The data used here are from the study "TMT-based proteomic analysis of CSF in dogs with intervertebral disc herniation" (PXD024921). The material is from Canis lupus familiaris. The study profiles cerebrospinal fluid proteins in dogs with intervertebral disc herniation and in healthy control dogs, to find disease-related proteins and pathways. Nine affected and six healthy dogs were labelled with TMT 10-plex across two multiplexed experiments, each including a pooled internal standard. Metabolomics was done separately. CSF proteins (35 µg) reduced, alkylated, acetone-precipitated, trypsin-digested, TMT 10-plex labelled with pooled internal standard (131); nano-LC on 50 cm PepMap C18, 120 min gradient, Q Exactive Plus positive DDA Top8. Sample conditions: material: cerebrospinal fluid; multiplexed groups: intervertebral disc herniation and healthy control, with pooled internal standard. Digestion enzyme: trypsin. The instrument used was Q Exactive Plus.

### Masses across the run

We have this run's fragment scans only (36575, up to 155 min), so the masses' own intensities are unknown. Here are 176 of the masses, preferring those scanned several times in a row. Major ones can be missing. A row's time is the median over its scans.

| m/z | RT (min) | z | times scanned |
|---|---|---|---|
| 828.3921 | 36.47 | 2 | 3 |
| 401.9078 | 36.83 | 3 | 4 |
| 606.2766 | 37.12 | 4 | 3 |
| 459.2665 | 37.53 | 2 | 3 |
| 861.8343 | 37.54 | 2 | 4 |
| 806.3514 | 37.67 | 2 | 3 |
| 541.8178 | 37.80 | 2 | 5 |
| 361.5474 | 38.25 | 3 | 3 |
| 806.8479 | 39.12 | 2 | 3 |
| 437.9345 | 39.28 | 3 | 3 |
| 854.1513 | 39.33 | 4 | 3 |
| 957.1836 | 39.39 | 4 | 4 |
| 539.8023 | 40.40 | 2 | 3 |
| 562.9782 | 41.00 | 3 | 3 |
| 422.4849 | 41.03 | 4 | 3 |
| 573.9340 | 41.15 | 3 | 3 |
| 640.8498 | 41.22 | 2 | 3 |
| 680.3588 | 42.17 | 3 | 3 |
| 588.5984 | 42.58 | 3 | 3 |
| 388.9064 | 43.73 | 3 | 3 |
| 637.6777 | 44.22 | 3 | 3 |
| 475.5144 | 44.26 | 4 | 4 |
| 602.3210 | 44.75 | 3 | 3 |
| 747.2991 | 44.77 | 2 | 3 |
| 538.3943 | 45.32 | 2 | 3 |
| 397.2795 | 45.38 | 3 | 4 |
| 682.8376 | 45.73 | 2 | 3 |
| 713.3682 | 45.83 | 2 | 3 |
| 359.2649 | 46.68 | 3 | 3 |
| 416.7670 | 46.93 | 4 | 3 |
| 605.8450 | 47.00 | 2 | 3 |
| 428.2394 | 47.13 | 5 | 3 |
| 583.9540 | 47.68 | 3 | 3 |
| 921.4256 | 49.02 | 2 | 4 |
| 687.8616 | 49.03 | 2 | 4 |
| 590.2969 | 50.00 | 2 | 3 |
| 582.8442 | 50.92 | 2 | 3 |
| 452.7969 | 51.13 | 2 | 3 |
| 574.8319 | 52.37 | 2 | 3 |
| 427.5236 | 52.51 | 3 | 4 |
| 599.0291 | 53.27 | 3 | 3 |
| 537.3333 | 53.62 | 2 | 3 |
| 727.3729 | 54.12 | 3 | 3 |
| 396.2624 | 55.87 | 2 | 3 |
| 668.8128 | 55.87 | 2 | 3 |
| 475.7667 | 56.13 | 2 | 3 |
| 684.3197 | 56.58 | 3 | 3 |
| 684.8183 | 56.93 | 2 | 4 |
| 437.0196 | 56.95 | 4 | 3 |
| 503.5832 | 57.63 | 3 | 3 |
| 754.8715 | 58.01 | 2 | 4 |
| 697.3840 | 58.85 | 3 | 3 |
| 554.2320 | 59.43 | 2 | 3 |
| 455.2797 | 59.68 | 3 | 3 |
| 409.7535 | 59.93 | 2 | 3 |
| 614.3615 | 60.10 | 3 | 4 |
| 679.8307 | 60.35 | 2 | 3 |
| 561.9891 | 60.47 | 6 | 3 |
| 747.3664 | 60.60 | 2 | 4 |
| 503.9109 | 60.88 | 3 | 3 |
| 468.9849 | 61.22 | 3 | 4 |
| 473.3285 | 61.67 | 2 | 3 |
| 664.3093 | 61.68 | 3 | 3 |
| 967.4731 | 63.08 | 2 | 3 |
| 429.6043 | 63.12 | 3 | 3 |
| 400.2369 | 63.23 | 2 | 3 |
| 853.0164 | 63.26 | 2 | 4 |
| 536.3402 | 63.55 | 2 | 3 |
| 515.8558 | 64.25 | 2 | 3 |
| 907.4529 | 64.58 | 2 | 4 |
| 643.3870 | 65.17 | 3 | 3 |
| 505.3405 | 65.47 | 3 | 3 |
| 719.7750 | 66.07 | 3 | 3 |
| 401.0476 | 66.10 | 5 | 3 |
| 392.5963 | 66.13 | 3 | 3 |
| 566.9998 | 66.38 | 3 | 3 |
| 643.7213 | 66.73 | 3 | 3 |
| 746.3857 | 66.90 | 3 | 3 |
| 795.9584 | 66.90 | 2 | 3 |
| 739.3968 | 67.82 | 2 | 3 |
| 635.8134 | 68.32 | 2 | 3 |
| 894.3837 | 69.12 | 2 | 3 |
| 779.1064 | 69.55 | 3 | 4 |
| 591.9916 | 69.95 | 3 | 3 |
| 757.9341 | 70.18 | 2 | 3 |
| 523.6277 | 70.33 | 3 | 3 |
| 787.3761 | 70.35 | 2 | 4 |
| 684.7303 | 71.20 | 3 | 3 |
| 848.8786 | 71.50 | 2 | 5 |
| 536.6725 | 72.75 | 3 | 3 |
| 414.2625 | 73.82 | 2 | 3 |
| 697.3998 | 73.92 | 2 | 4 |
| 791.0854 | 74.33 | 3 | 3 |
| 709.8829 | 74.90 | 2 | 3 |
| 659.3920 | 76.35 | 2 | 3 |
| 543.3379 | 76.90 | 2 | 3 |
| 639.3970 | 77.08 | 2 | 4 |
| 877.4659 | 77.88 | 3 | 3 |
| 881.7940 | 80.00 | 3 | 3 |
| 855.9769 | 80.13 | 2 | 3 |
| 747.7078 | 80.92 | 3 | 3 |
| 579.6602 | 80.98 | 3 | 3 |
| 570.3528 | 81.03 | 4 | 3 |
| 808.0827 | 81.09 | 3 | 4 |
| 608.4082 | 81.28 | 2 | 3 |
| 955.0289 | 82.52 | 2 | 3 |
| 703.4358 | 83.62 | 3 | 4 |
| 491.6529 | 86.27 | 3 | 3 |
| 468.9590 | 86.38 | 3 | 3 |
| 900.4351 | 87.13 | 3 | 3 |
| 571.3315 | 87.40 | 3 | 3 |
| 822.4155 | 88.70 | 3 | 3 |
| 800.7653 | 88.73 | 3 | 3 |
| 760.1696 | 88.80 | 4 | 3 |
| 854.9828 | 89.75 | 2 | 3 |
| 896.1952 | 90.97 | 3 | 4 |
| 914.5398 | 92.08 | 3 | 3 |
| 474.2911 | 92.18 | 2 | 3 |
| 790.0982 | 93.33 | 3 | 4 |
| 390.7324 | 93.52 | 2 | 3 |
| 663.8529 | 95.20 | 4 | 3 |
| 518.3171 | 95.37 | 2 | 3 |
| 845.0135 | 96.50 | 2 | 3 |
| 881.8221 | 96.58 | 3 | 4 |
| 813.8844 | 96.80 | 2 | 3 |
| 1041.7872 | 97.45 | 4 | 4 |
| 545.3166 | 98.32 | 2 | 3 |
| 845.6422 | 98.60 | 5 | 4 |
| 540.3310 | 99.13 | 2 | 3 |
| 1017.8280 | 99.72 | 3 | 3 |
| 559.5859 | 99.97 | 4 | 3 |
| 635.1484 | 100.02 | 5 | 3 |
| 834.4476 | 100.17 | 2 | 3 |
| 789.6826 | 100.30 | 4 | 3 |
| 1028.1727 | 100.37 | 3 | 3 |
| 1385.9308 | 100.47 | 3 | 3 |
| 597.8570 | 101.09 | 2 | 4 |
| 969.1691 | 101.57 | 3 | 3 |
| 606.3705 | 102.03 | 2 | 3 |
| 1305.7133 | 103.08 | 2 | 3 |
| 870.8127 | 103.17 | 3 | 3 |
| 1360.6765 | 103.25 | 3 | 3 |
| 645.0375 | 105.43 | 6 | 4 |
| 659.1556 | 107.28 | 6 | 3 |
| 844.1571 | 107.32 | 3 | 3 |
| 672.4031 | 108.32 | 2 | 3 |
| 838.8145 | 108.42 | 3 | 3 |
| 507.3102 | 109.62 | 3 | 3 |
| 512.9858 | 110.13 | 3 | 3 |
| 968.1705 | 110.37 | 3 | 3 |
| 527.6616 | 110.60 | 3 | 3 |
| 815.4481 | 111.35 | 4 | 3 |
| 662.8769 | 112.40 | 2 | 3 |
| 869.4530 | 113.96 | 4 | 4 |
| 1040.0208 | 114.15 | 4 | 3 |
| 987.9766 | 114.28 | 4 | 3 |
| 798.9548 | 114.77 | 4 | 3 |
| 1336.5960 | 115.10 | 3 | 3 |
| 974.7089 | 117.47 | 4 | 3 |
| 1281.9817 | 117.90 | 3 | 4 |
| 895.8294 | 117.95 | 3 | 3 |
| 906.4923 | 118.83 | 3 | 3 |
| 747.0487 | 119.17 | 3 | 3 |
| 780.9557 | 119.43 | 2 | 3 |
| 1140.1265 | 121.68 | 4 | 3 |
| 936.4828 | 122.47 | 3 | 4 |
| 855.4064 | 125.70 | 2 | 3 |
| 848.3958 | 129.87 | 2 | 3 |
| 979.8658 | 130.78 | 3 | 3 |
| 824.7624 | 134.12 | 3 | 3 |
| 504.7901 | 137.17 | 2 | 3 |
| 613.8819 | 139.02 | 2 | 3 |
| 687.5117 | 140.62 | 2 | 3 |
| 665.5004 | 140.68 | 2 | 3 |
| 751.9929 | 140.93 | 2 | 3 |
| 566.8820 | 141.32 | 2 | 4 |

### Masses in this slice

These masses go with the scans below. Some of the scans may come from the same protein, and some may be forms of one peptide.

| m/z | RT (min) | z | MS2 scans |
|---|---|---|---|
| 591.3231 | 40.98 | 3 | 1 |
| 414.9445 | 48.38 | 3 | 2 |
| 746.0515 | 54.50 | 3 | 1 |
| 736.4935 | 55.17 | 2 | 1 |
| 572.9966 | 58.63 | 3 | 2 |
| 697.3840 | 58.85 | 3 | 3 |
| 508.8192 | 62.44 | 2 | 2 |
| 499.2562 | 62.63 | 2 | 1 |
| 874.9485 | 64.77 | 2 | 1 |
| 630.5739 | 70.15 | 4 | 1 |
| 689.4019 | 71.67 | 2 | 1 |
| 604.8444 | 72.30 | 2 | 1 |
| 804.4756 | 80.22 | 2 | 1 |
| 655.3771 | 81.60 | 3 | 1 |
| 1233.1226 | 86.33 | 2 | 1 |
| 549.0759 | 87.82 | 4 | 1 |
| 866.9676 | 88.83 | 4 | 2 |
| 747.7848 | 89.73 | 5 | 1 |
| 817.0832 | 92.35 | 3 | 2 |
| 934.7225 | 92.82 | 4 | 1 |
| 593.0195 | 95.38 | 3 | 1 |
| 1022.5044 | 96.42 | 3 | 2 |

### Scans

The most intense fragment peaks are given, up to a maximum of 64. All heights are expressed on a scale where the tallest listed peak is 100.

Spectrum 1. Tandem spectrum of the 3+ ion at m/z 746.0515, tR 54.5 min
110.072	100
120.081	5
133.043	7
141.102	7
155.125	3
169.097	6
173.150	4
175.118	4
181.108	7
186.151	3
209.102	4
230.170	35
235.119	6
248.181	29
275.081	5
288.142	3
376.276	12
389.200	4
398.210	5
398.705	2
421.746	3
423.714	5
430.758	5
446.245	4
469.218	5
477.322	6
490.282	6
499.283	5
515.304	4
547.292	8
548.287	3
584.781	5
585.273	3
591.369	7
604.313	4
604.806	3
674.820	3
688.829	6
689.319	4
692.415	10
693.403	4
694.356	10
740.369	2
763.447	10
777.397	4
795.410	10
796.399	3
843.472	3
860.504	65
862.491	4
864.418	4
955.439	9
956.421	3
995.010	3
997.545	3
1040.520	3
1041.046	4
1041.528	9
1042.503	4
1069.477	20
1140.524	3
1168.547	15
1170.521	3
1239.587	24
Top candidate: [TMT6plex]-SETFTC[Carbamidomethyl]NVAHPATNTK[TMT6plex]
Confidence: very high, 99%
Protein: Ig-like domain-containing protein (A0A8I3P2N6)
What each peak is: 110.072 -> immonium H, 120.081 -> immonium F, 133.043 -> immonium C(cam), 141.102 -> int. PA-CO, 169.097 -> int. PA, 181.108 -> int. AH-CO, 209.102 -> int. AH, 230.170 -> cleaved tag, 235.119 -> int. HP, 275.081 -> int. C[Carbamidomethyl]N, 376.276 -> y1+, 421.746 -> y6-H2O++, 430.758 -> y6++, 446.245 -> b2+, 477.322 -> y2+, 490.282 -> y7-H2O++, 499.283 -> y7++, 547.292 -> b3+, 591.369 -> y3+, 688.829 -> b10++, 692.415 -> y4+, 694.356 -> b4+, 740.369 -> precursor-NH3+++, 763.447 -> y5+, 777.397 -> b5-H2O+, 795.410 -> b5+, 843.472 -> y6-NH3+, 860.504 -> y6+, 955.439 -> b6+, 1069.477 -> b7+, 1168.547 -> b8+, 1239.587 -> b9+

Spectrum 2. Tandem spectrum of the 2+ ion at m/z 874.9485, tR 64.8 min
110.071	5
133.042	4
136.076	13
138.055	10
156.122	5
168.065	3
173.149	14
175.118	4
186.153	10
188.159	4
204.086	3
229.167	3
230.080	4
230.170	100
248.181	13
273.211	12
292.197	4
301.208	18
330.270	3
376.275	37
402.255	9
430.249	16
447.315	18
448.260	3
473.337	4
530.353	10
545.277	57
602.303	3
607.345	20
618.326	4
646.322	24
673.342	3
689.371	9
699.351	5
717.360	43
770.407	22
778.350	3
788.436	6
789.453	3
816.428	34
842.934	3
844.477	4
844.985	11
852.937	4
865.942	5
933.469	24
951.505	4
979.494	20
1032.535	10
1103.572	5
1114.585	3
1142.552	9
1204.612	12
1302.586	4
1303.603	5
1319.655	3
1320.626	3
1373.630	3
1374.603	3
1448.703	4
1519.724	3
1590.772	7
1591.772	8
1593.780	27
Top candidate: [TMT6plex]-AEDTAVYYC[Carbamidomethyl]AK[TMT6plex]
Confidence: very high, 99%
Protein: Ig-like domain-containing protein (A0A8I3P2N6)
What each peak is: 133.042 -> immonium C(cam), 136.076 -> immonium Y, 230.170 -> cleaved tag, 273.211 -> a1+, 301.208 -> b1+, 376.275 -> y1+, 402.255 -> a2+, 430.249 -> b2+, 447.315 -> y2+, 545.277 -> b3+, 607.345 -> y3+, 618.326 -> a4+, 646.322 -> b4+, 689.371 -> a5+, 699.351 -> b5-H2O+, 717.360 -> b5+, 770.407 -> y4+, 788.436 -> a6+, 816.428 -> b6+, 865.942 -> precursor-H2O++, 933.469 -> y5+, 979.494 -> b7+, 1032.535 -> y6+, 1103.572 -> y7+, 1142.552 -> b8+, 1204.612 -> y8+, 1302.586 -> b9+, 1319.655 -> y9+, 1373.630 -> b10+, 1448.703 -> y10+

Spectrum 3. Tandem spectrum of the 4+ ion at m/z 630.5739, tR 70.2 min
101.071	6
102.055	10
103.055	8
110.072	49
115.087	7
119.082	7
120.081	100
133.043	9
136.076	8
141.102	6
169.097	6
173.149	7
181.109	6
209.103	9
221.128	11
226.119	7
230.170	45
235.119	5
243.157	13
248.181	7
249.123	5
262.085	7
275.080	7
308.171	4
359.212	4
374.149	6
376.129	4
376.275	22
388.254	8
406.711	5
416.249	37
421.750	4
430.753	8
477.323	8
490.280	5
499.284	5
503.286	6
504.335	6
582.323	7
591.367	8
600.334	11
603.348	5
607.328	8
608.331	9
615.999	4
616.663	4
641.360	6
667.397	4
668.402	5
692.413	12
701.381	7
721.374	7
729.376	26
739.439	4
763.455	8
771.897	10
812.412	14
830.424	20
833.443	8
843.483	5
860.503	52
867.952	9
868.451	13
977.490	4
Relative to scan 1, this peptide measures about 283.13 Da heavier. Recurring here: that scan's y1+, y2+, y3+, y4+, y5+, y6+, y6++ and y7++. Moved by the same mass: that scan's b2+ to 729.376 (b4+ here), b3+ to 830.424 (b5+ here), b4+ to 977.490 (b6+ here).
Top candidate: [TMT6plex]-WPSETFTC[Carbamidomethyl]NVAHPATNTK[TMT6plex]
Confidence: very high, 99%
Protein: Ig-like domain-containing protein (A0A8I3P2N6)
What each peak is: 102.055 -> immonium E, 110.072 -> immonium H, 120.081 -> immonium F, 133.043 -> immonium C(cam), 141.102 -> int. PA-CO, 169.097 -> int. PA, 181.109 -> int. AH-CO, 209.103 -> int. AH, 221.128 -> int. TF-CO, 230.170 -> cleaved tag, 235.119 -> int. HP, 249.123 -> int. TF, 262.085 -> int. TC[Carbamidomethyl], 275.080 -> int. C[Carbamidomethyl]N, 308.171 -> int. VAH, 374.149 -> int. C[Carbamidomethyl]NV, 376.129 -> int. TC[Carbamidomethyl]N, 376.275 -> y1+, 388.254 -> a1+, 416.249 -> b1+, 421.750 -> y6-H2O++, 430.753 -> y6++, 477.323 -> y2+, 490.280 -> y7-H2O++, 499.284 -> y7++, 582.323 -> b3-H2O+, 591.367 -> y3+, 600.334 -> b3+, 641.360 -> y10++, 692.413 -> y4+, 701.381 -> a4+, 721.374 -> y11++, 729.376 -> b4+, 763.455 -> y5+, 771.897 -> y12++, 812.412 -> b5-H2O+, 830.424 -> b5+, 843.483 -> y6-NH3+, 860.503 -> y6+, 977.490 -> b6+

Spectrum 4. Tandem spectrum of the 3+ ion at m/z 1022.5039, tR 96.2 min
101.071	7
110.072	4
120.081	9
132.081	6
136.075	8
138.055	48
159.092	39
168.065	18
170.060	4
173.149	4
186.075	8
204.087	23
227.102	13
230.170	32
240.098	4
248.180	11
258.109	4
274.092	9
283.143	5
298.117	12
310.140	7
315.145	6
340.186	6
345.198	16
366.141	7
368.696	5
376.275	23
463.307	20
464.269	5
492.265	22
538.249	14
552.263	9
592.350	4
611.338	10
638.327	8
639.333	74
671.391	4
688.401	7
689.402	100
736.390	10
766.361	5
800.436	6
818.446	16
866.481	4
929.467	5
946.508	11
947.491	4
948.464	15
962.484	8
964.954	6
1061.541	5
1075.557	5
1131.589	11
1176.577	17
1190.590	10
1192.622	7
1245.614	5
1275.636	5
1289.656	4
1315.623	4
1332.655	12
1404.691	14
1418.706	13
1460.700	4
Top candidate: [TMT6plex]-DFFPPEIDVEWQSNGQQEPESK[TMT6plex] with an M+1 precursor
Confidence: very high, 99%
Protein: Ig-like domain-containing protein (A0A8I3P2N6)
What each peak is: 101.071 -> immonium Q, 120.081 -> immonium F, 159.092 -> immonium W, 227.102 -> int. PE, 230.170 -> cleaved tag, 240.098 -> int. QE-H2O, 258.109 -> int. QE, 315.145 -> int. WQ, 340.186 -> int. PEI, 345.198 -> b1+, 376.275 -> y1+, 463.307 -> y2+, 464.269 -> a2+, 492.265 -> b2+, 552.263 -> int. PPEID, 592.350 -> y3+, 611.338 -> a3+, 639.333 -> b3+, 671.391 -> y4-H2O+, 689.402 -> y4+, 736.390 -> b4+, 800.436 -> y5-H2O+, 818.446 -> y5+, 929.467 -> y6-NH3+, 946.508 -> y6+, 962.484 -> b6+, 1075.557 -> b7+, 1131.589 -> y8+, 1190.590 -> b8+, 1245.614 -> y9+, 1289.656 -> b9+, 1315.623 -> y10-NH3+, 1332.655 -> y10+, 1418.706 -> b10+, 1460.700 -> y11+

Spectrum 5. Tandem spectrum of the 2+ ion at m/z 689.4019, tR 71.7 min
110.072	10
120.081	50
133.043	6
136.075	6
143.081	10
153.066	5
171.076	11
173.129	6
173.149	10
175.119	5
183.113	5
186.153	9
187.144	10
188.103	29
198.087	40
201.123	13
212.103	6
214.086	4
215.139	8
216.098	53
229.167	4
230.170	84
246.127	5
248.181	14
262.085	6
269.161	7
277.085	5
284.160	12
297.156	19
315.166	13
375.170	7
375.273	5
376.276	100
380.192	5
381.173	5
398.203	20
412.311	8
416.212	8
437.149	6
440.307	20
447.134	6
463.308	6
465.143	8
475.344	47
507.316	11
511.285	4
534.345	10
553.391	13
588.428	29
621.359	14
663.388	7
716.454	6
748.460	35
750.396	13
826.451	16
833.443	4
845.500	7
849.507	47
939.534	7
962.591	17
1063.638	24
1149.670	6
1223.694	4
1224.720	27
Top candidate: NTVTLTC[Carbamidomethyl]LVK[TMT6plex]
Confidence: very high, 99%
Protein: Ig-like domain-containing protein (A0A8I3P2N6)
What each peak is: 133.043 -> immonium C(cam), 173.129 -> int. TV-CO, 183.113 -> int. TV-H2O, 187.144 -> int. TL-CO, 188.103 -> a2+, 198.087 -> b2-H2O+, 201.123 -> int. TV, 215.139 -> int. TL, 216.098 -> b2+, 230.170 -> cleaved tag, 262.085 -> int. TC[Carbamidomethyl], 297.156 -> b3-H2O+, 315.166 -> b3+, 375.170 -> int. LTC[Carbamidomethyl], 376.276 -> y1+, 398.203 -> b4-H2O+, 416.212 -> b4+, 475.344 -> y2+, 511.285 -> b5-H2O+, 588.428 -> y3+, 748.460 -> y4+, 849.507 -> y5+, 962.591 -> y6+, 1063.638 -> y7+

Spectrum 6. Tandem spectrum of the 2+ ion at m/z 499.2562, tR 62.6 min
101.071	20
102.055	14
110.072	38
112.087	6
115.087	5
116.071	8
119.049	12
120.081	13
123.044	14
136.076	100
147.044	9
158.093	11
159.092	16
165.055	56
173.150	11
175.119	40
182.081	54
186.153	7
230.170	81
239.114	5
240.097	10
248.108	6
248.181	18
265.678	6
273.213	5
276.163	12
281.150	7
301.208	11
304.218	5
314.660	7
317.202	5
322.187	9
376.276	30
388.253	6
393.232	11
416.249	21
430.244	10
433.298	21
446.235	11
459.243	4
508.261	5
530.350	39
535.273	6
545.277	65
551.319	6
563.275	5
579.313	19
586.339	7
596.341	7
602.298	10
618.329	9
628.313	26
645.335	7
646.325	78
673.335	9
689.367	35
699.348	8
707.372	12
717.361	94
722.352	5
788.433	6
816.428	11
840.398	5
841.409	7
Against scan 2, this peptide measures about 751.38 Da lighter. The peaks in common include scan 2's b1+, b3+, b4+, b5+ and b6+. Shifted by that mass: that scan's y5+ to 182.081 (y1+ here), y6+ to 281.150 (y2+ here).
Top candidate: [TMT6plex]-AEDTAVY
Confidence: very high, 99%
Protein: Ig-like domain-containing protein (A0A8I3P2N6)
What each peak is: 102.055 -> immonium E, 136.076 -> immonium Y, 182.081 -> y1+, 230.170 -> cleaved tag, 273.213 -> a1+, 281.150 -> y2+, 301.208 -> b1+, 545.277 -> b3+, 618.329 -> a4+, 628.313 -> b4-H2O+, 646.325 -> b4+, 689.367 -> a5+, 699.348 -> b5-H2O+, 717.361 -> b5+, 788.433 -> a6+, 816.428 -> b6+

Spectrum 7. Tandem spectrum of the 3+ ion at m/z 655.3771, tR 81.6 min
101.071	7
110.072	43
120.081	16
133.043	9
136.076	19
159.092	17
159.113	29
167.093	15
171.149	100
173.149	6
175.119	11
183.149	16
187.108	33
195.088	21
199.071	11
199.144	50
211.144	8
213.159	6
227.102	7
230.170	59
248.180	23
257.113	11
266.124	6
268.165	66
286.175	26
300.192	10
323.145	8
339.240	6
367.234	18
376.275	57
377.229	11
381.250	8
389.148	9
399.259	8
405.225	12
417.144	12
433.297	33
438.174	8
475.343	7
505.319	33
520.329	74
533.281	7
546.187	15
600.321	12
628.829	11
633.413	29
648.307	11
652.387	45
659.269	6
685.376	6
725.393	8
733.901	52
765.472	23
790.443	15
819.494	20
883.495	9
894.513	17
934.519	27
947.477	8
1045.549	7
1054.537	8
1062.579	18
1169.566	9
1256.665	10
Top candidate: VVSVLPIGHQDWLSGK[TMT6plex]
Confidence: very high, 99%
Protein: Ig-like domain-containing protein (A0A8I3P2N6)
What each peak is: 101.071 -> immonium Q, 110.072 -> immonium H, 159.092 -> immonium W, 159.113 -> int. VS-CO, 167.093 -> int. GH-CO, 171.149 -> a2+, 183.149 -> int. LP-CO, 187.108 -> int. VS, 195.088 -> int. GH, 199.144 -> b2+, 211.144 -> int. LP, 213.159 -> int. VL, 230.170 -> cleaved tag, 266.124 -> int. HQ, 268.165 -> b3-H2O+, 286.175 -> b3+, 300.192 -> int. SVL, 323.145 -> int. GHQ, 367.234 -> b4-H2O+, 376.275 -> y1+, 381.250 -> int. LPIG, 399.259 -> int. VSVL, 405.225 -> int. PIGH, 433.297 -> y2+, 438.174 -> int. GHQD, 520.329 -> y3+, 533.281 -> int. PIGHQ, 600.321 -> y8++, 628.829 -> y9++, 633.413 -> y4+, 648.307 -> int. PIGHQD, 685.376 -> y10++, 725.393 -> y11-NH3++, 733.901 -> y11++, 790.443 -> y12++, 819.494 -> y5+, 883.495 -> y14++, 934.519 -> y6+, 1045.549 -> y7-NH3+, 1062.579 -> y7+, 1256.665 -> y9+

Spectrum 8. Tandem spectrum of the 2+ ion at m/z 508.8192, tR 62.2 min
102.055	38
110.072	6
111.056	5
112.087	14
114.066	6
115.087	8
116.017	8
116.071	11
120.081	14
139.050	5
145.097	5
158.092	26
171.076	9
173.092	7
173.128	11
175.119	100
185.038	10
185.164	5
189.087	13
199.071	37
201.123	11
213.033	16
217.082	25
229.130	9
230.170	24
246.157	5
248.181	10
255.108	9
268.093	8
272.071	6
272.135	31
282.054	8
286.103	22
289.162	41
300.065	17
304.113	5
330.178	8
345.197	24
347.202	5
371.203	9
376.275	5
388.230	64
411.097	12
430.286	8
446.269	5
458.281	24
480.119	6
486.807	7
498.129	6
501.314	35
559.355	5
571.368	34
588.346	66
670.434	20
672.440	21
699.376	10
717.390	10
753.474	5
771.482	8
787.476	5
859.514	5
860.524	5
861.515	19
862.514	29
Top candidate: [TMT6plex]-DILVTAR
Confidence: very high, 99%
Protein: Ig-like domain-containing protein (A0A8I3P2N6)
What each peak is: 112.087 -> immonium R-NH3, 158.092 -> y1-NH3+, 175.119 -> y1+, 229.130 -> y2-NH3+, 230.170 -> cleaved tag, 246.157 -> y2+, 330.178 -> y3-NH3+, 345.197 -> b1+, 347.202 -> y3+, 430.286 -> a2+, 446.269 -> y4+, 458.281 -> b2+, 559.355 -> y5+, 571.368 -> b3+, 670.434 -> b4+, 672.440 -> y6+, 753.474 -> b5-H2O+, 771.482 -> b5+

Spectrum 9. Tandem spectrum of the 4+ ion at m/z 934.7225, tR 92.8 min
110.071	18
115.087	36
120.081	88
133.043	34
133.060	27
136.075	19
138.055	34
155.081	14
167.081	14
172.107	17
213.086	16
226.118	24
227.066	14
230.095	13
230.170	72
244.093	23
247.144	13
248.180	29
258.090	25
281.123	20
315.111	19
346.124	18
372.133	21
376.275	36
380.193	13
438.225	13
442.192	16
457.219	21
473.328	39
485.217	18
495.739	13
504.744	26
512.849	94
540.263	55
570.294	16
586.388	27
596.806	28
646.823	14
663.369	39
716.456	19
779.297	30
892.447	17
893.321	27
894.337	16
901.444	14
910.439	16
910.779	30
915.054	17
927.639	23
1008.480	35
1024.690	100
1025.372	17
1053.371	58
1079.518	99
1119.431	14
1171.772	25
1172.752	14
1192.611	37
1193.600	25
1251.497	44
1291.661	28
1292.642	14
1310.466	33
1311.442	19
Top candidate: [TMT6plex]-C[Carbamidomethyl]NC[Carbamidomethyl]N[Deamidated]NC[Carbamidomethyl]PC[Carbamidomethyl]PGC[Carbamidomethyl]GLLGGPSVFIFPPK[TMT6plex]PK[TMT6plex]
Confidence: low, 55%
Competing matches: [TMT6plex]-C[Carbamidomethyl]N[Deamidated]C[Carbamidomethyl]NNC[Carbamidomethyl]PC[Carbamidomethyl]PGC[Carbamidomethyl]GLLGGPSVFIFPPK[TMT6plex]PK[TMT6plex], very low, 30%; something else, very low, 15%
Protein: Ig-like domain-containing protein (A0A8I3P2N6)
What each peak is (first sequence): 120.081 -> immonium F, 133.043 -> immonium C(cam), 230.170 -> cleaved tag, 315.111 -> int. C[Carbamidomethyl]PG, 372.133 -> int. NC[Carbamidomethyl]P, 376.275 -> y1+, 473.328 -> y2+, 485.217 -> int. PGC[Carbamidomethyl]GL, 512.849 -> y5++, 586.388 -> y6++, 716.456 -> y8++, 779.297 -> b4+, 915.054 -> y13++, 927.639 -> y4+, 1024.690 -> y5+, 1025.372 -> a6+, 1053.371 -> b6+, 1171.772 -> y6+, 1310.466 -> b8+

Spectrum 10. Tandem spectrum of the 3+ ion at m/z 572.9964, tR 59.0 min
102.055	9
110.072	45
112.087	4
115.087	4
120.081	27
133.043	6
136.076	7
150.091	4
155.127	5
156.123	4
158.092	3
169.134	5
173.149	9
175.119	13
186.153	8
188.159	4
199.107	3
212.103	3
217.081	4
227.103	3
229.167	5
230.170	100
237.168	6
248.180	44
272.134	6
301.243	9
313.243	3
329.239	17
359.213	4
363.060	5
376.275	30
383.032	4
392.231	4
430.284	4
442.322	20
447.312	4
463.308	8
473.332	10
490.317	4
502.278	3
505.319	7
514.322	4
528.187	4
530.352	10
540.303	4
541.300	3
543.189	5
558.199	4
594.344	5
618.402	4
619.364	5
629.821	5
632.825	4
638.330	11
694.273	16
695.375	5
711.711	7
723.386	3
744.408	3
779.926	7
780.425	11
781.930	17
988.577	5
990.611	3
Top candidate: [TMT6plex]-VLPPSRDEMSK[TMT6plex]
Confidence: very high, 99%
Protein: Ig-like domain-containing protein (A0A8I3P2N6)
What each peak is: 102.055 -> immonium E, 112.087 -> immonium R-NH3, 230.170 -> cleaved tag, 301.243 -> a1+, 329.239 -> b1+, 376.275 -> y1+, 442.322 -> b2+, 463.308 -> y2+, 594.344 -> y3+, 629.821 -> y9-NH3++, 638.330 -> y9++, 723.386 -> y4+

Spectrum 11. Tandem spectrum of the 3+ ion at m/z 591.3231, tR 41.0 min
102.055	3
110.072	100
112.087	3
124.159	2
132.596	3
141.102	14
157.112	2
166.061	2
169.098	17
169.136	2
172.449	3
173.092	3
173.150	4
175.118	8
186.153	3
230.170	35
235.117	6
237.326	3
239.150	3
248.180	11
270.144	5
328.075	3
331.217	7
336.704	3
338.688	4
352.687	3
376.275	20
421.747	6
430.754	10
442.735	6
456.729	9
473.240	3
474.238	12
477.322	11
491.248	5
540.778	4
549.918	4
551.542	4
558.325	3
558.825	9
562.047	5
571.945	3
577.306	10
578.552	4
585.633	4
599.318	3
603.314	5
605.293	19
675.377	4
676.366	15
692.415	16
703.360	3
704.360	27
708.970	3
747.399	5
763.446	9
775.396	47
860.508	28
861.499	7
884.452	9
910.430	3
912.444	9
Compared with scan 1, the neutral mass is about 464.19 Da lighter. Shared peaks include scan 1's y1+, y2+, y4+, y5+, y6+ and y6++. Moved by the same mass: that scan's b5+ to 331.217 (b1+ here), b6+ to 491.248 (b2+ here), b7+ to 605.293 (b3+ here), b8+ to 704.360 (b4+ here), b9+ to 775.396 (b5+ here).
Top candidate: [TMT6plex]-TC[Carbamidomethyl]NVAHPATNTK[TMT6plex]
Confidence: very high, 99%
Protein: Ig-like domain-containing protein (A0A8I3P2N6)
What each peak is: 110.072 -> immonium H, 141.102 -> int. PA-CO, 169.098 -> int. PA, 173.092 -> int. AT, 230.170 -> cleaved tag, 235.117 -> int. HP, 270.144 -> int. PAT, 331.217 -> b1+, 376.275 -> y1+, 421.747 -> y6-H2O++, 430.754 -> y6++, 456.729 -> b6++, 473.240 -> b2-H2O+, 477.322 -> y2+, 491.248 -> b2+, 540.778 -> b8++, 605.293 -> b3+, 675.377 -> y4-NH3+, 676.366 -> a4+, 692.415 -> y4+, 704.360 -> b4+, 747.399 -> a5+, 763.446 -> y5+, 775.396 -> b5+, 860.508 -> y6+, 912.444 -> b6+

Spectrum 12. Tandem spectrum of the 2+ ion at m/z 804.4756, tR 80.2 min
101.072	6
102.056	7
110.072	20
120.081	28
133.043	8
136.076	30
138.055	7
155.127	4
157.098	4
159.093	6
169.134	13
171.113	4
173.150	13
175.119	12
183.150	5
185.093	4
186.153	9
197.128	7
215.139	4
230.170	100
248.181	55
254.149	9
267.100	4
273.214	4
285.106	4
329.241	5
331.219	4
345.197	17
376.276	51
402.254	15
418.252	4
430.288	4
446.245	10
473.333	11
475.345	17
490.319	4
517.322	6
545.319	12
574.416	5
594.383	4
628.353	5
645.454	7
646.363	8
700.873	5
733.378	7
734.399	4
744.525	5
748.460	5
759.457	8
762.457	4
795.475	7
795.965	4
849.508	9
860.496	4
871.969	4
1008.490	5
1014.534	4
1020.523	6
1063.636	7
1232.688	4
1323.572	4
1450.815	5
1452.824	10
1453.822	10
Relative to scan 5, the neutral mass is about 230.15 Da heavier. Shared peaks include scan 5's y1+, y2+, y4+, y5+ and y7+. Moved by the same mass: that scan's b2+ to 446.245, b3+ to 545.319, b4+ to 646.363.
Top candidate: [TMT6plex]-N[Deamidated]TVTLTC[Carbamidomethyl]LVK[TMT6plex]
Confidence: very high, 99%
Protein: Ig-like domain-containing protein (A0A8I3P2N6)
What each peak is: 133.043 -> immonium C(cam), 230.170 -> cleaved tag, 345.197 -> b1+, 376.276 -> y1+, 418.252 -> a2+, 446.245 -> b2+, 475.345 -> y2+, 517.322 -> a3+, 545.319 -> b3+, 628.353 -> b4-H2O+, 646.363 -> b4+, 748.460 -> y4+, 795.475 -> precursor-H2O++, 795.965 -> precursor-NH3++, 849.508 -> y5+, 860.496 -> b6+, 1020.523 -> b7+, 1063.636 -> y7+, 1232.688 -> b9+

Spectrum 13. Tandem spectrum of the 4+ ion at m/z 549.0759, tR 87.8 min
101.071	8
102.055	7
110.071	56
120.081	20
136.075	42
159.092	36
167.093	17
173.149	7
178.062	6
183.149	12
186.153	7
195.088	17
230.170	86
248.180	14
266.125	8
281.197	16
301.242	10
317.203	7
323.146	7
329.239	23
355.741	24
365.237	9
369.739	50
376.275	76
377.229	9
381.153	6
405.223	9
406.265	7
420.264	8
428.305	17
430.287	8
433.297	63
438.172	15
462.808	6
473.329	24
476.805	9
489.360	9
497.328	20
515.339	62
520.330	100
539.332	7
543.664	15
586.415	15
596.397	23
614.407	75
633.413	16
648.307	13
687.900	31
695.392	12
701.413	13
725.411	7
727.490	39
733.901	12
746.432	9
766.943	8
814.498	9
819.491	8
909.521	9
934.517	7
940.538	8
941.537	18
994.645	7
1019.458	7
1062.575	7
Against scan 7, the neutral mass is about 229.17 Da heavier. Shared peaks include scan 7's y1+, y2+, y3+, y4+, y5+, y6+, y7+ and y11++. Shifted by that mass: scan 7's b2+ to 428.305, b3+ to 515.339.
Top candidate: [TMT6plex]-VVSVLPIGHQDWLSGK[TMT6plex]
Confidence: very high, 99%
Protein: Ig-like domain-containing protein (A0A8I3P2N6)
What each peak is: 101.071 -> immonium Q, 110.071 -> immonium H, 159.092 -> immonium W, 167.093 -> int. GH-CO, 195.088 -> int. GH, 230.170 -> cleaved tag, 266.125 -> int. HQ, 301.242 -> a1+, 323.146 -> int. GHQ, 329.239 -> b1+, 376.275 -> y1+, 381.153 -> int. HQD, 405.223 -> int. PIGH, 428.305 -> b2+, 433.297 -> y2+, 438.172 -> int. GHQD, 497.328 -> b3-H2O+, 515.339 -> b3+, 520.330 -> y3+, 586.415 -> a4+, 596.397 -> b4-H2O+, 614.407 -> b4+, 633.413 -> y4+, 648.307 -> int. PIGHQD, 687.900 -> b11++, 727.490 -> b5+, 733.901 -> y11++, 819.491 -> y5+, 934.517 -> y6+, 994.645 -> b8+, 1062.575 -> y7+

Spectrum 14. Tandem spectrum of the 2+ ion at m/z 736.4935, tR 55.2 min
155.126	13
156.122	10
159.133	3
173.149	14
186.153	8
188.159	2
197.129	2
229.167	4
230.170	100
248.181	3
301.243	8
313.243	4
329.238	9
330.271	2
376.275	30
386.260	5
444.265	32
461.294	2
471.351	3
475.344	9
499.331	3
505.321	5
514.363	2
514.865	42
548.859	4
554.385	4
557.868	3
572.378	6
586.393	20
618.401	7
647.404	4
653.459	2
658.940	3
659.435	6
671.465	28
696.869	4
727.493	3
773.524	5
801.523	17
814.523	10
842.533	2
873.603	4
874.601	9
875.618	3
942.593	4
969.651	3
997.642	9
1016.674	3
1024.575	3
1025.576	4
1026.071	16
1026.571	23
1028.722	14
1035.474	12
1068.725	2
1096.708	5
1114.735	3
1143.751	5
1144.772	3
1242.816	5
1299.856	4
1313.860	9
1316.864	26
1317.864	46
Top candidate: [TMT6plex]-VDK[TMT6plex]PVVK[TMT6plex]
Confidence: very high, 98%
Protein: Ig-like domain-containing protein (A0A8I3P2N6)
What each peak is: 230.170 -> cleaved tag, 301.243 -> a1+, 329.238 -> b1+, 376.275 -> y1+, 444.265 -> b2+, 475.344 -> y2+, 499.331 -> b5++, 514.865 -> y5++, 548.859 -> b6++, 554.385 -> int. K[TMT6plex]PV, 572.378 -> y6++, 653.459 -> y4-H2O+, 671.465 -> y4+, 727.493 -> precursor-H2O++, 773.524 -> a3+, 801.523 -> b3+, 969.651 -> a5+, 997.642 -> b5+, 1028.722 -> y5+, 1096.708 -> b6+, 1143.751 -> y6+

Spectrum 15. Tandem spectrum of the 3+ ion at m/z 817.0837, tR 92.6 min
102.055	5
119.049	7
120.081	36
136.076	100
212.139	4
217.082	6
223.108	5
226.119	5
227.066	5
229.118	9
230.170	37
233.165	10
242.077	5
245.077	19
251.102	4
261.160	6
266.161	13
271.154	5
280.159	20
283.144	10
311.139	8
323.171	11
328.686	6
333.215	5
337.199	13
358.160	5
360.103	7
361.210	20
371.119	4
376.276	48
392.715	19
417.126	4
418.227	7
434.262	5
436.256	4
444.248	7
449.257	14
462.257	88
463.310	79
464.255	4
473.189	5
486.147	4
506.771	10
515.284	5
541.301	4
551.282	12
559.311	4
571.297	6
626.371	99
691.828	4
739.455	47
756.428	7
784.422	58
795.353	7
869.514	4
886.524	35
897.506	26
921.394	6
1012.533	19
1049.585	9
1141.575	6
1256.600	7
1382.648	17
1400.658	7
Top candidate: [TMT6plex]-MTPPQLDEDGSYFLYSK[TMT6plex]
Confidence: very high, 99%
Protein: Ig-like domain-containing protein (A0A8I3P2N6)
What each peak is: 102.055 -> immonium E, 120.081 -> immonium F, 136.076 -> immonium Y, 217.082 -> int. DE-CO, 223.108 -> int. SY-CO, 226.119 -> int. PQ, 227.066 -> int. DE-H2O, 229.118 -> int. LD, 230.170 -> cleaved tag, 233.165 -> int. FL-CO, 245.077 -> int. DE, 251.102 -> int. SY, 261.160 -> int. FL, 283.144 -> int. YF-CO, 311.139 -> int. YF, 323.171 -> int. PPQ, 333.215 -> a1+, 358.160 -> int. LDE, 360.103 -> int. DED, 361.210 -> b1+, 376.276 -> y1+, 417.126 -> int. DEDG, 434.262 -> a2+, 436.256 -> int. PPQL, 444.248 -> b2-H2O+, 462.257 -> b2+, 463.310 -> y2+, 473.189 -> int. LDED, 541.301 -> b3-H2O+, 551.282 -> int. PPQLD, 559.311 -> b3+, 626.371 -> y3+, 739.455 -> y4+, 756.428 -> a5+, 784.422 -> b5+, 869.514 -> a6+, 886.524 -> y5+, 897.506 -> b6+, 1012.533 -> b7+, 1049.585 -> y6+, 1141.575 -> b8+, 1256.600 -> b9+, 1382.648 -> b11-H2O+, 1400.658 -> b11+

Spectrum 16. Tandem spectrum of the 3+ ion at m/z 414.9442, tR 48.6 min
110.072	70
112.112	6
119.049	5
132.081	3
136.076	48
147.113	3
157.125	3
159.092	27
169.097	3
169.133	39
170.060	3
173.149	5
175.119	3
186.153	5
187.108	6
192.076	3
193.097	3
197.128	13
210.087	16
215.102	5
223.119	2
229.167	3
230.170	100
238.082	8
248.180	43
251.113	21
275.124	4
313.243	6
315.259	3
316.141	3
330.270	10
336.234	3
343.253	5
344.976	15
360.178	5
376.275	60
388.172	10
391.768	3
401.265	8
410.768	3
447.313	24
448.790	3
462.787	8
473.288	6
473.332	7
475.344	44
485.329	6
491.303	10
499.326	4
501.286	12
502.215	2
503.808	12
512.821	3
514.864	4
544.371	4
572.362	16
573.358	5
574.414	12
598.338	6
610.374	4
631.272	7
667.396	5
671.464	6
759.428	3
Compared with scan 14, this peptide measures about 229.16 Da lighter. The peaks in common include scan 14's y1+, y2+, y4+ and y5++. Moved by the same mass: that scan's b2+ to 215.102, b3+ to 572.362.
Top candidate: VDK[TMT6plex]PVVK[TMT6plex]
Confidence: very high, 98%
Protein: Ig-like domain-containing protein (A0A8I3P2N6)
What each peak is: 187.108 -> a2+, 215.102 -> b2+, 230.170 -> cleaved tag, 336.234 -> y4++, 376.275 -> y1+, 475.344 -> y2+, 514.864 -> y5++, 572.362 -> b3+, 574.414 -> y3+, 671.464 -> y4+

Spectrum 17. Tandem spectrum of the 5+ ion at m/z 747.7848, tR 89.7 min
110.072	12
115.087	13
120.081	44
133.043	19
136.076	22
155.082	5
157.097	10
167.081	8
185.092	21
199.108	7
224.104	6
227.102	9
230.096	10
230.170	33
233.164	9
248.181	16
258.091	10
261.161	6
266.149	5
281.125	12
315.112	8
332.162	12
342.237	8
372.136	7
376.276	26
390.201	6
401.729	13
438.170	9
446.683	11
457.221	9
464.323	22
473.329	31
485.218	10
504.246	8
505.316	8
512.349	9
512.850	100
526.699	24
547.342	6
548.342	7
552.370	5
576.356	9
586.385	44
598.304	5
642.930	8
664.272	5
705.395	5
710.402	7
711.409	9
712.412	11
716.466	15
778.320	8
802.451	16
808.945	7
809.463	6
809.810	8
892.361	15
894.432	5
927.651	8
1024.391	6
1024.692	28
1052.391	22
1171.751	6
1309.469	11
Top candidate: [TMT6plex]-C[Carbamidomethyl]NC[Carbamidomethyl]NNC[Carbamidomethyl]PC[Carbamidomethyl]PGC[Carbamidomethyl]GLLGGPSVFIFPPK[TMT6plex]PK[TMT6plex]
Confidence: high, 90%
Protein: Ig-like domain-containing protein (A0A8I3P2N6)
What each peak is: 120.081 -> immonium F, 133.043 -> immonium C(cam), 155.082 -> int. PG, 157.097 -> int. PS-CO, 167.081 -> int. PS-H2O, 185.092 -> int. PS, 230.096 -> int. C[Carbamidomethyl]P-CO, 230.170 -> cleaved tag, 233.164 -> int. FI-CO, 258.091 -> int. C[Carbamidomethyl]P, 261.161 -> int. FI, 315.112 -> int. C[Carbamidomethyl]PG, 342.237 -> y5+++, 372.136 -> int. NC[Carbamidomethyl]P, 376.276 -> y1+, 390.201 -> b1+, 464.323 -> y4++, 473.329 -> y2+, 485.218 -> int. PGC[Carbamidomethyl]GL, 504.246 -> b2+, 512.850 -> y5++, 552.370 -> int. PPK[TMT6plex], 586.385 -> y6++, 598.304 -> int. PGC[Carbamidomethyl]GLL, 642.930 -> y7++, 664.272 -> b3+, 716.466 -> y8++, 778.320 -> b4+, 809.463 -> y19+++, 892.361 -> b5+, 927.651 -> y4+, 1024.391 -> a6+, 1024.692 -> y5+, 1052.391 -> b6+, 1171.751 -> y6+, 1309.469 -> b8+

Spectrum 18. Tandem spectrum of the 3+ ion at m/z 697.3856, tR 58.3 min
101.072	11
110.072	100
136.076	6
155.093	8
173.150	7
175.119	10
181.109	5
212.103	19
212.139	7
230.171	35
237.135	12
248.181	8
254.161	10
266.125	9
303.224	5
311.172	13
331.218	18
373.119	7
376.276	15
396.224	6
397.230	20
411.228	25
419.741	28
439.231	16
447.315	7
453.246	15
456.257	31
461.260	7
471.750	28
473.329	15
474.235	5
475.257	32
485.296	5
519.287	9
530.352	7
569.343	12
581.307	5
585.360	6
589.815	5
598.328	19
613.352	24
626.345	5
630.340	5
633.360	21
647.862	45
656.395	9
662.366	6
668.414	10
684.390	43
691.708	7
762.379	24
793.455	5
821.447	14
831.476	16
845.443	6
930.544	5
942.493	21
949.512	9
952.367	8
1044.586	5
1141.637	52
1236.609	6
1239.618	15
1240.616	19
Top candidate: [TMT6plex]-TPGQAHQPNVYVLPPSR
Confidence: very high, 99%
Protein: Ig-like domain-containing protein (A0A8I3P2N6)
What each peak is: 101.072 -> immonium Q, 110.072 -> immonium H, 136.076 -> immonium Y, 175.119 -> y1+, 212.103 -> int. PN, 230.171 -> cleaved tag, 266.125 -> int. HQ, 303.224 -> a1+, 311.172 -> int. PNV, 331.218 -> b1+, 411.228 -> b6++, 439.231 -> y4-NH3+, 456.257 -> y4+, 474.235 -> int. PNVY, 475.257 -> b7++, 485.296 -> b3+, 569.343 -> y5+, 585.360 -> a4+, 613.352 -> b4+, 626.345 -> y11-H2O++, 630.340 -> b10++, 656.395 -> a5+, 668.414 -> y6+, 684.390 -> b5+, 691.708 -> precursor-NH3+++, 793.455 -> a6+, 821.447 -> b6+, 831.476 -> y7+, 930.544 -> y8+, 949.512 -> b7+, 1044.586 -> y9+, 1141.637 -> y10+

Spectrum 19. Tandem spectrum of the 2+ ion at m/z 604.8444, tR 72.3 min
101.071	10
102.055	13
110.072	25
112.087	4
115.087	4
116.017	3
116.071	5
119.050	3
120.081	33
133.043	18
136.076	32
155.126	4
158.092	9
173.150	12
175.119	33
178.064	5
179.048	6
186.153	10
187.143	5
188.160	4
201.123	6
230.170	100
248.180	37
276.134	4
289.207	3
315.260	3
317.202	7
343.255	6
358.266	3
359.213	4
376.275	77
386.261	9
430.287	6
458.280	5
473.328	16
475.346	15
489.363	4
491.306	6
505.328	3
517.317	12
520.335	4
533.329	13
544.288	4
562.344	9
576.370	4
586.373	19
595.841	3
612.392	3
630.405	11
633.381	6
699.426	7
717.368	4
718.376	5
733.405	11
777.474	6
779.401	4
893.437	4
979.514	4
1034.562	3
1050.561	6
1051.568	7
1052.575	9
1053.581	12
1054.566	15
Top candidate: [TMT6plex]-SISIFQER
Confidence: very high, 99%
Protein: Glyceraldehyde-3-phosphate dehydrogenase (GAPDH, Q28259)
What each peak is: 101.071 -> immonium Q, 102.055 -> immonium E, 112.087 -> immonium R-NH3, 120.081 -> immonium F, 158.092 -> y1-NH3+, 175.119 -> y1+, 230.170 -> cleaved tag, 289.207 -> a1+, 317.202 -> b1+, 430.287 -> b2+, 517.317 -> b3+, 595.841 -> precursor-H2O++, 612.392 -> b4-H2O+, 630.405 -> b4+, 777.474 -> b5+, 779.401 -> y6+, 1034.562 -> b7+

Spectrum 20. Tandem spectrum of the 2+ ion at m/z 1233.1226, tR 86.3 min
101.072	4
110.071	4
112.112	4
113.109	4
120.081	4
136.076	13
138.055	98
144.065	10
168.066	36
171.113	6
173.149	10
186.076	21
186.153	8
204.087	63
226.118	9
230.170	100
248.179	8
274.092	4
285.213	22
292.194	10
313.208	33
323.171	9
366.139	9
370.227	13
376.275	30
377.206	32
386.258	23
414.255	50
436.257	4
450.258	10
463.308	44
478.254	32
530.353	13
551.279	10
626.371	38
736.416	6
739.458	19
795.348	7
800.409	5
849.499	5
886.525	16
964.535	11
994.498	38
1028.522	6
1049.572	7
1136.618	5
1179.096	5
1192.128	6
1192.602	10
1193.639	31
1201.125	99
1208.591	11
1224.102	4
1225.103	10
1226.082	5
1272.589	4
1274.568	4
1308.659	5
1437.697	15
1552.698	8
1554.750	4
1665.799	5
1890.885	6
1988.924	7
Compared with scan 15, this peptide measures about 16.00 Da heavier. The peaks in common include that scan's y1+, y2+, y3+, y4+, y5+ and y6+. Shifted by that mass: that scan's b1+ to 377.206, b2+ to 478.254, b5+ to 800.409, b7+ to 1028.522, b9+ to 1272.589.
Top candidate: [TMT6plex]-M[Oxidation]TPPQLDEDGSYFLYSK[TMT6plex]
Confidence: very high, 99%
Protein: Ig-like domain-containing protein (A0A8I3P2N6)
What each peak is: 101.072 -> immonium Q, 120.081 -> immonium F, 136.076 -> immonium Y, 230.170 -> cleaved tag, 323.171 -> int. PPQ, 376.275 -> y1+, 377.206 -> b1+, 414.255 -> b2-CH4SO+, 436.257 -> int. PPQL, 450.258 -> a2+, 463.308 -> y2+, 478.254 -> b2+, 551.279 -> int. PPQLD, 626.371 -> y3+, 736.416 -> b5-CH4SO+, 739.458 -> y4+, 800.409 -> b5+, 849.499 -> b6-CH4SO+, 886.525 -> y5+, 964.535 -> b7-CH4SO+, 994.498 -> y15++, 1028.522 -> b7+, 1049.572 -> y6+, 1136.618 -> y7+, 1193.639 -> y8+, 1201.125 -> precursor-CH4SO++, 1208.591 -> b9-CH4SO+, 1224.102 -> precursor-H2O++, 1272.589 -> b9+, 1308.659 -> y9+, 1437.697 -> y10+, 1665.799 -> y12+

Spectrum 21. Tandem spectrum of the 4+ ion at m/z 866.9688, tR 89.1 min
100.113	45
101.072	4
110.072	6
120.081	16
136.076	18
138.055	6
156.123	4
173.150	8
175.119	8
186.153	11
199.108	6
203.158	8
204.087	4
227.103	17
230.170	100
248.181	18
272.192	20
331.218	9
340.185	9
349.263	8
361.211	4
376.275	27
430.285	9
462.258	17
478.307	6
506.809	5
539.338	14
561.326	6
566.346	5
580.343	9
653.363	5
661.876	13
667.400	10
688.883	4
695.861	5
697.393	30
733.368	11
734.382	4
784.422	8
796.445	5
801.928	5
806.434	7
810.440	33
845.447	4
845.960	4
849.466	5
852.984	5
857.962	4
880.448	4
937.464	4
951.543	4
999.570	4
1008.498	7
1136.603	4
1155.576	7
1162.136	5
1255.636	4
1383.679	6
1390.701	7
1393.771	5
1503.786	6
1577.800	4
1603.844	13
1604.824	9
Top candidate: [TMT6plex]-MTPPQLDEDGSYFLYSK[TMT6plex]LSVDK[TMT6plex]SR with an M+1 precursor
Confidence: low, 60%
Competing matches: something else, low, 40%
Protein: Ig-like domain-containing protein (A0A8I3P2N6), if the peptide is right
What each peak is: 101.072 -> immonium Q, 120.081 -> immonium F, 136.076 -> immonium Y, 175.119 -> y1+, 230.170 -> cleaved tag, 361.211 -> b1+, 462.258 -> b2+, 784.422 -> b5+, 1162.136 -> y16++

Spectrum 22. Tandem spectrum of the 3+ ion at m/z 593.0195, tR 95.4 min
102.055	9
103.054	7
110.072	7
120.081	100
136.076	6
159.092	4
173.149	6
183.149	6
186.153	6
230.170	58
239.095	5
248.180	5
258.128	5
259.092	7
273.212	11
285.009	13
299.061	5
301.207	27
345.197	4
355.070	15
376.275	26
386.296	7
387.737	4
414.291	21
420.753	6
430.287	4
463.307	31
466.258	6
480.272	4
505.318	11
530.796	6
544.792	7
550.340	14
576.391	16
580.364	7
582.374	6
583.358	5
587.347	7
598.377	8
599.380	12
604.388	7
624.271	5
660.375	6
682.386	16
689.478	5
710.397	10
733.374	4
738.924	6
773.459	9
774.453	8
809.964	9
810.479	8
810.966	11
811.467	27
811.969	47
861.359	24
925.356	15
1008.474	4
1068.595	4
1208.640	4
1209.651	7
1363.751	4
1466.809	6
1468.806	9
Top candidate: [TMT6plex]-ALPSPIEEIISK[TMT6plex] with a sodium ion in place of a proton (+21.982 Da); the site is not settled
Confidence: high, 90%
Protein: Ig-like domain-containing protein (A0A8I3P2N6)
What each peak is: 102.055 -> immonium E, 230.170 -> cleaved tag, 273.212 -> a1+, 301.207 -> b1+, 376.275 -> y1+, 386.296 -> a2+, 414.291 -> b2+, 463.307 -> y2+, 576.391 -> y3+, 580.364 -> b4-H2O+, 587.347 -> precursor-NH3+++, 598.377 -> b4+, 682.386 -> y10++, 689.478 -> y4+, 738.924 -> y11++

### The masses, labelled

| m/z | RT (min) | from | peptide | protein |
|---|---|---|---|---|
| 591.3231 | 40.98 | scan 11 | [TMT6plex]-TC[Carbamidomethyl]NVAHPATNTK[TMT6plex] | Ig-like domain-containing protein (A0A8I3P2N6) |
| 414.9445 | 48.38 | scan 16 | VDK[TMT6plex]PVVK[TMT6plex] | Ig-like domain-containing protein (A0A8I3P2N6) |
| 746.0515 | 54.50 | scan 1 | [TMT6plex]-SETFTC[Carbamidomethyl]NVAHPATNTK[TMT6plex] | Ig-like domain-containing protein (A0A8I3P2N6) |
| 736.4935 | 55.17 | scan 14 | [TMT6plex]-VDK[TMT6plex]PVVK[TMT6plex] | Ig-like domain-containing protein (A0A8I3P2N6) |
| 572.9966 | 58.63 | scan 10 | [TMT6plex]-VLPPSRDEMSK[TMT6plex] | Ig-like domain-containing protein (A0A8I3P2N6) |
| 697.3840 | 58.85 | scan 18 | [TMT6plex]-TPGQAHQPNVYVLPPSR | Ig-like domain-containing protein (A0A8I3P2N6) |
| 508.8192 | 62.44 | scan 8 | [TMT6plex]-DILVTAR | Ig-like domain-containing protein (A0A8I3P2N6) |
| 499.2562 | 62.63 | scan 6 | [TMT6plex]-AEDTAVY | Ig-like domain-containing protein (A0A8I3P2N6) |
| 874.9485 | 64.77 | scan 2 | [TMT6plex]-AEDTAVYYC[Carbamidomethyl]AK[TMT6plex] | Ig-like domain-containing protein (A0A8I3P2N6) |
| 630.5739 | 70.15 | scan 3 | [TMT6plex]-WPSETFTC[Carbamidomethyl]NVAHPATNTK[TMT6plex] | Ig-like domain-containing protein (A0A8I3P2N6) |
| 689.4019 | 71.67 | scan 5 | NTVTLTC[Carbamidomethyl]LVK[TMT6plex] | Ig-like domain-containing protein (A0A8I3P2N6) |
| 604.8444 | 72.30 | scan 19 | [TMT6plex]-SISIFQER | GAPDH |
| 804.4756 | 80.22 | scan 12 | [TMT6plex]-N[Deamidated]TVTLTC[Carbamidomethyl]LVK[TMT6plex] | Ig-like domain-containing protein (A0A8I3P2N6) |
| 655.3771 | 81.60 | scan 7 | VVSVLPIGHQDWLSGK[TMT6plex] | Ig-like domain-containing protein (A0A8I3P2N6) |
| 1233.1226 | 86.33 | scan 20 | [TMT6plex]-M[Oxidation]TPPQLDEDGSYFLYSK[TMT6plex] | Ig-like domain-containing protein (A0A8I3P2N6) |
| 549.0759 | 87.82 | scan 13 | [TMT6plex]-VVSVLPIGHQDWLSGK[TMT6plex] | Ig-like domain-containing protein (A0A8I3P2N6) |
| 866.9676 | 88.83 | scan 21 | [TMT6plex]-MTPPQLDEDGSYFLYSK[TMT6plex]LSVDK[TMT6plex]SR with an M+1 precursor (uncertain) | Ig-like domain-containing protein (A0A8I3P2N6), if the peptide is right |
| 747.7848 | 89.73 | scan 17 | [TMT6plex]-C[Carbamidomethyl]NC[Carbamidomethyl]NNC[Carbamidomethyl]PC[Carbamidomethyl]PGC[Carbamidomethyl]GLLGGPSVFIFPPK[TMT6plex]PK[TMT6plex] | Ig-like domain-containing protein (A0A8I3P2N6) |
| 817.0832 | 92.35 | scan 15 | [TMT6plex]-MTPPQLDEDGSYFLYSK[TMT6plex] | Ig-like domain-containing protein (A0A8I3P2N6) |
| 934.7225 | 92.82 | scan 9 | [TMT6plex]-C[Carbamidomethyl]NC[Carbamidomethyl]N[Deamidated]NC[Carbamidomethyl]PC[Carbamidomethyl]PGC[Carbamidomethyl]GLLGGPSVFIFPPK[TMT6plex]PK[TMT6plex] (site uncertain) | Ig-like domain-containing protein (A0A8I3P2N6) |
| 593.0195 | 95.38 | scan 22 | [TMT6plex]-ALPSPIEEIISK[TMT6plex] plus a sodium ion in place of a proton (+21.982 Da), site not determined | Ig-like domain-containing protein (A0A8I3P2N6) |
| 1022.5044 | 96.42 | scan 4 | [TMT6plex]-DFFPPEIDVEWQSNGQQEPESK[TMT6plex] with an M+1 precursor | Ig-like domain-containing protein (A0A8I3P2N6) |

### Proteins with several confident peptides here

- Scans 1, 2, 3, 4, 5, 6, 7, 8, 9, 10, 11, 12, 13, 14, 15, 16, 17, 18, 20 and 22: 15 peptides of Ig-like domain-containing protein (A0A8I3P2N6). These scans cover residues 107-117, 215-239, 245-278, 325-340, 350-415 and 418-434 of its 472 residues. Scan 21 may belong here too.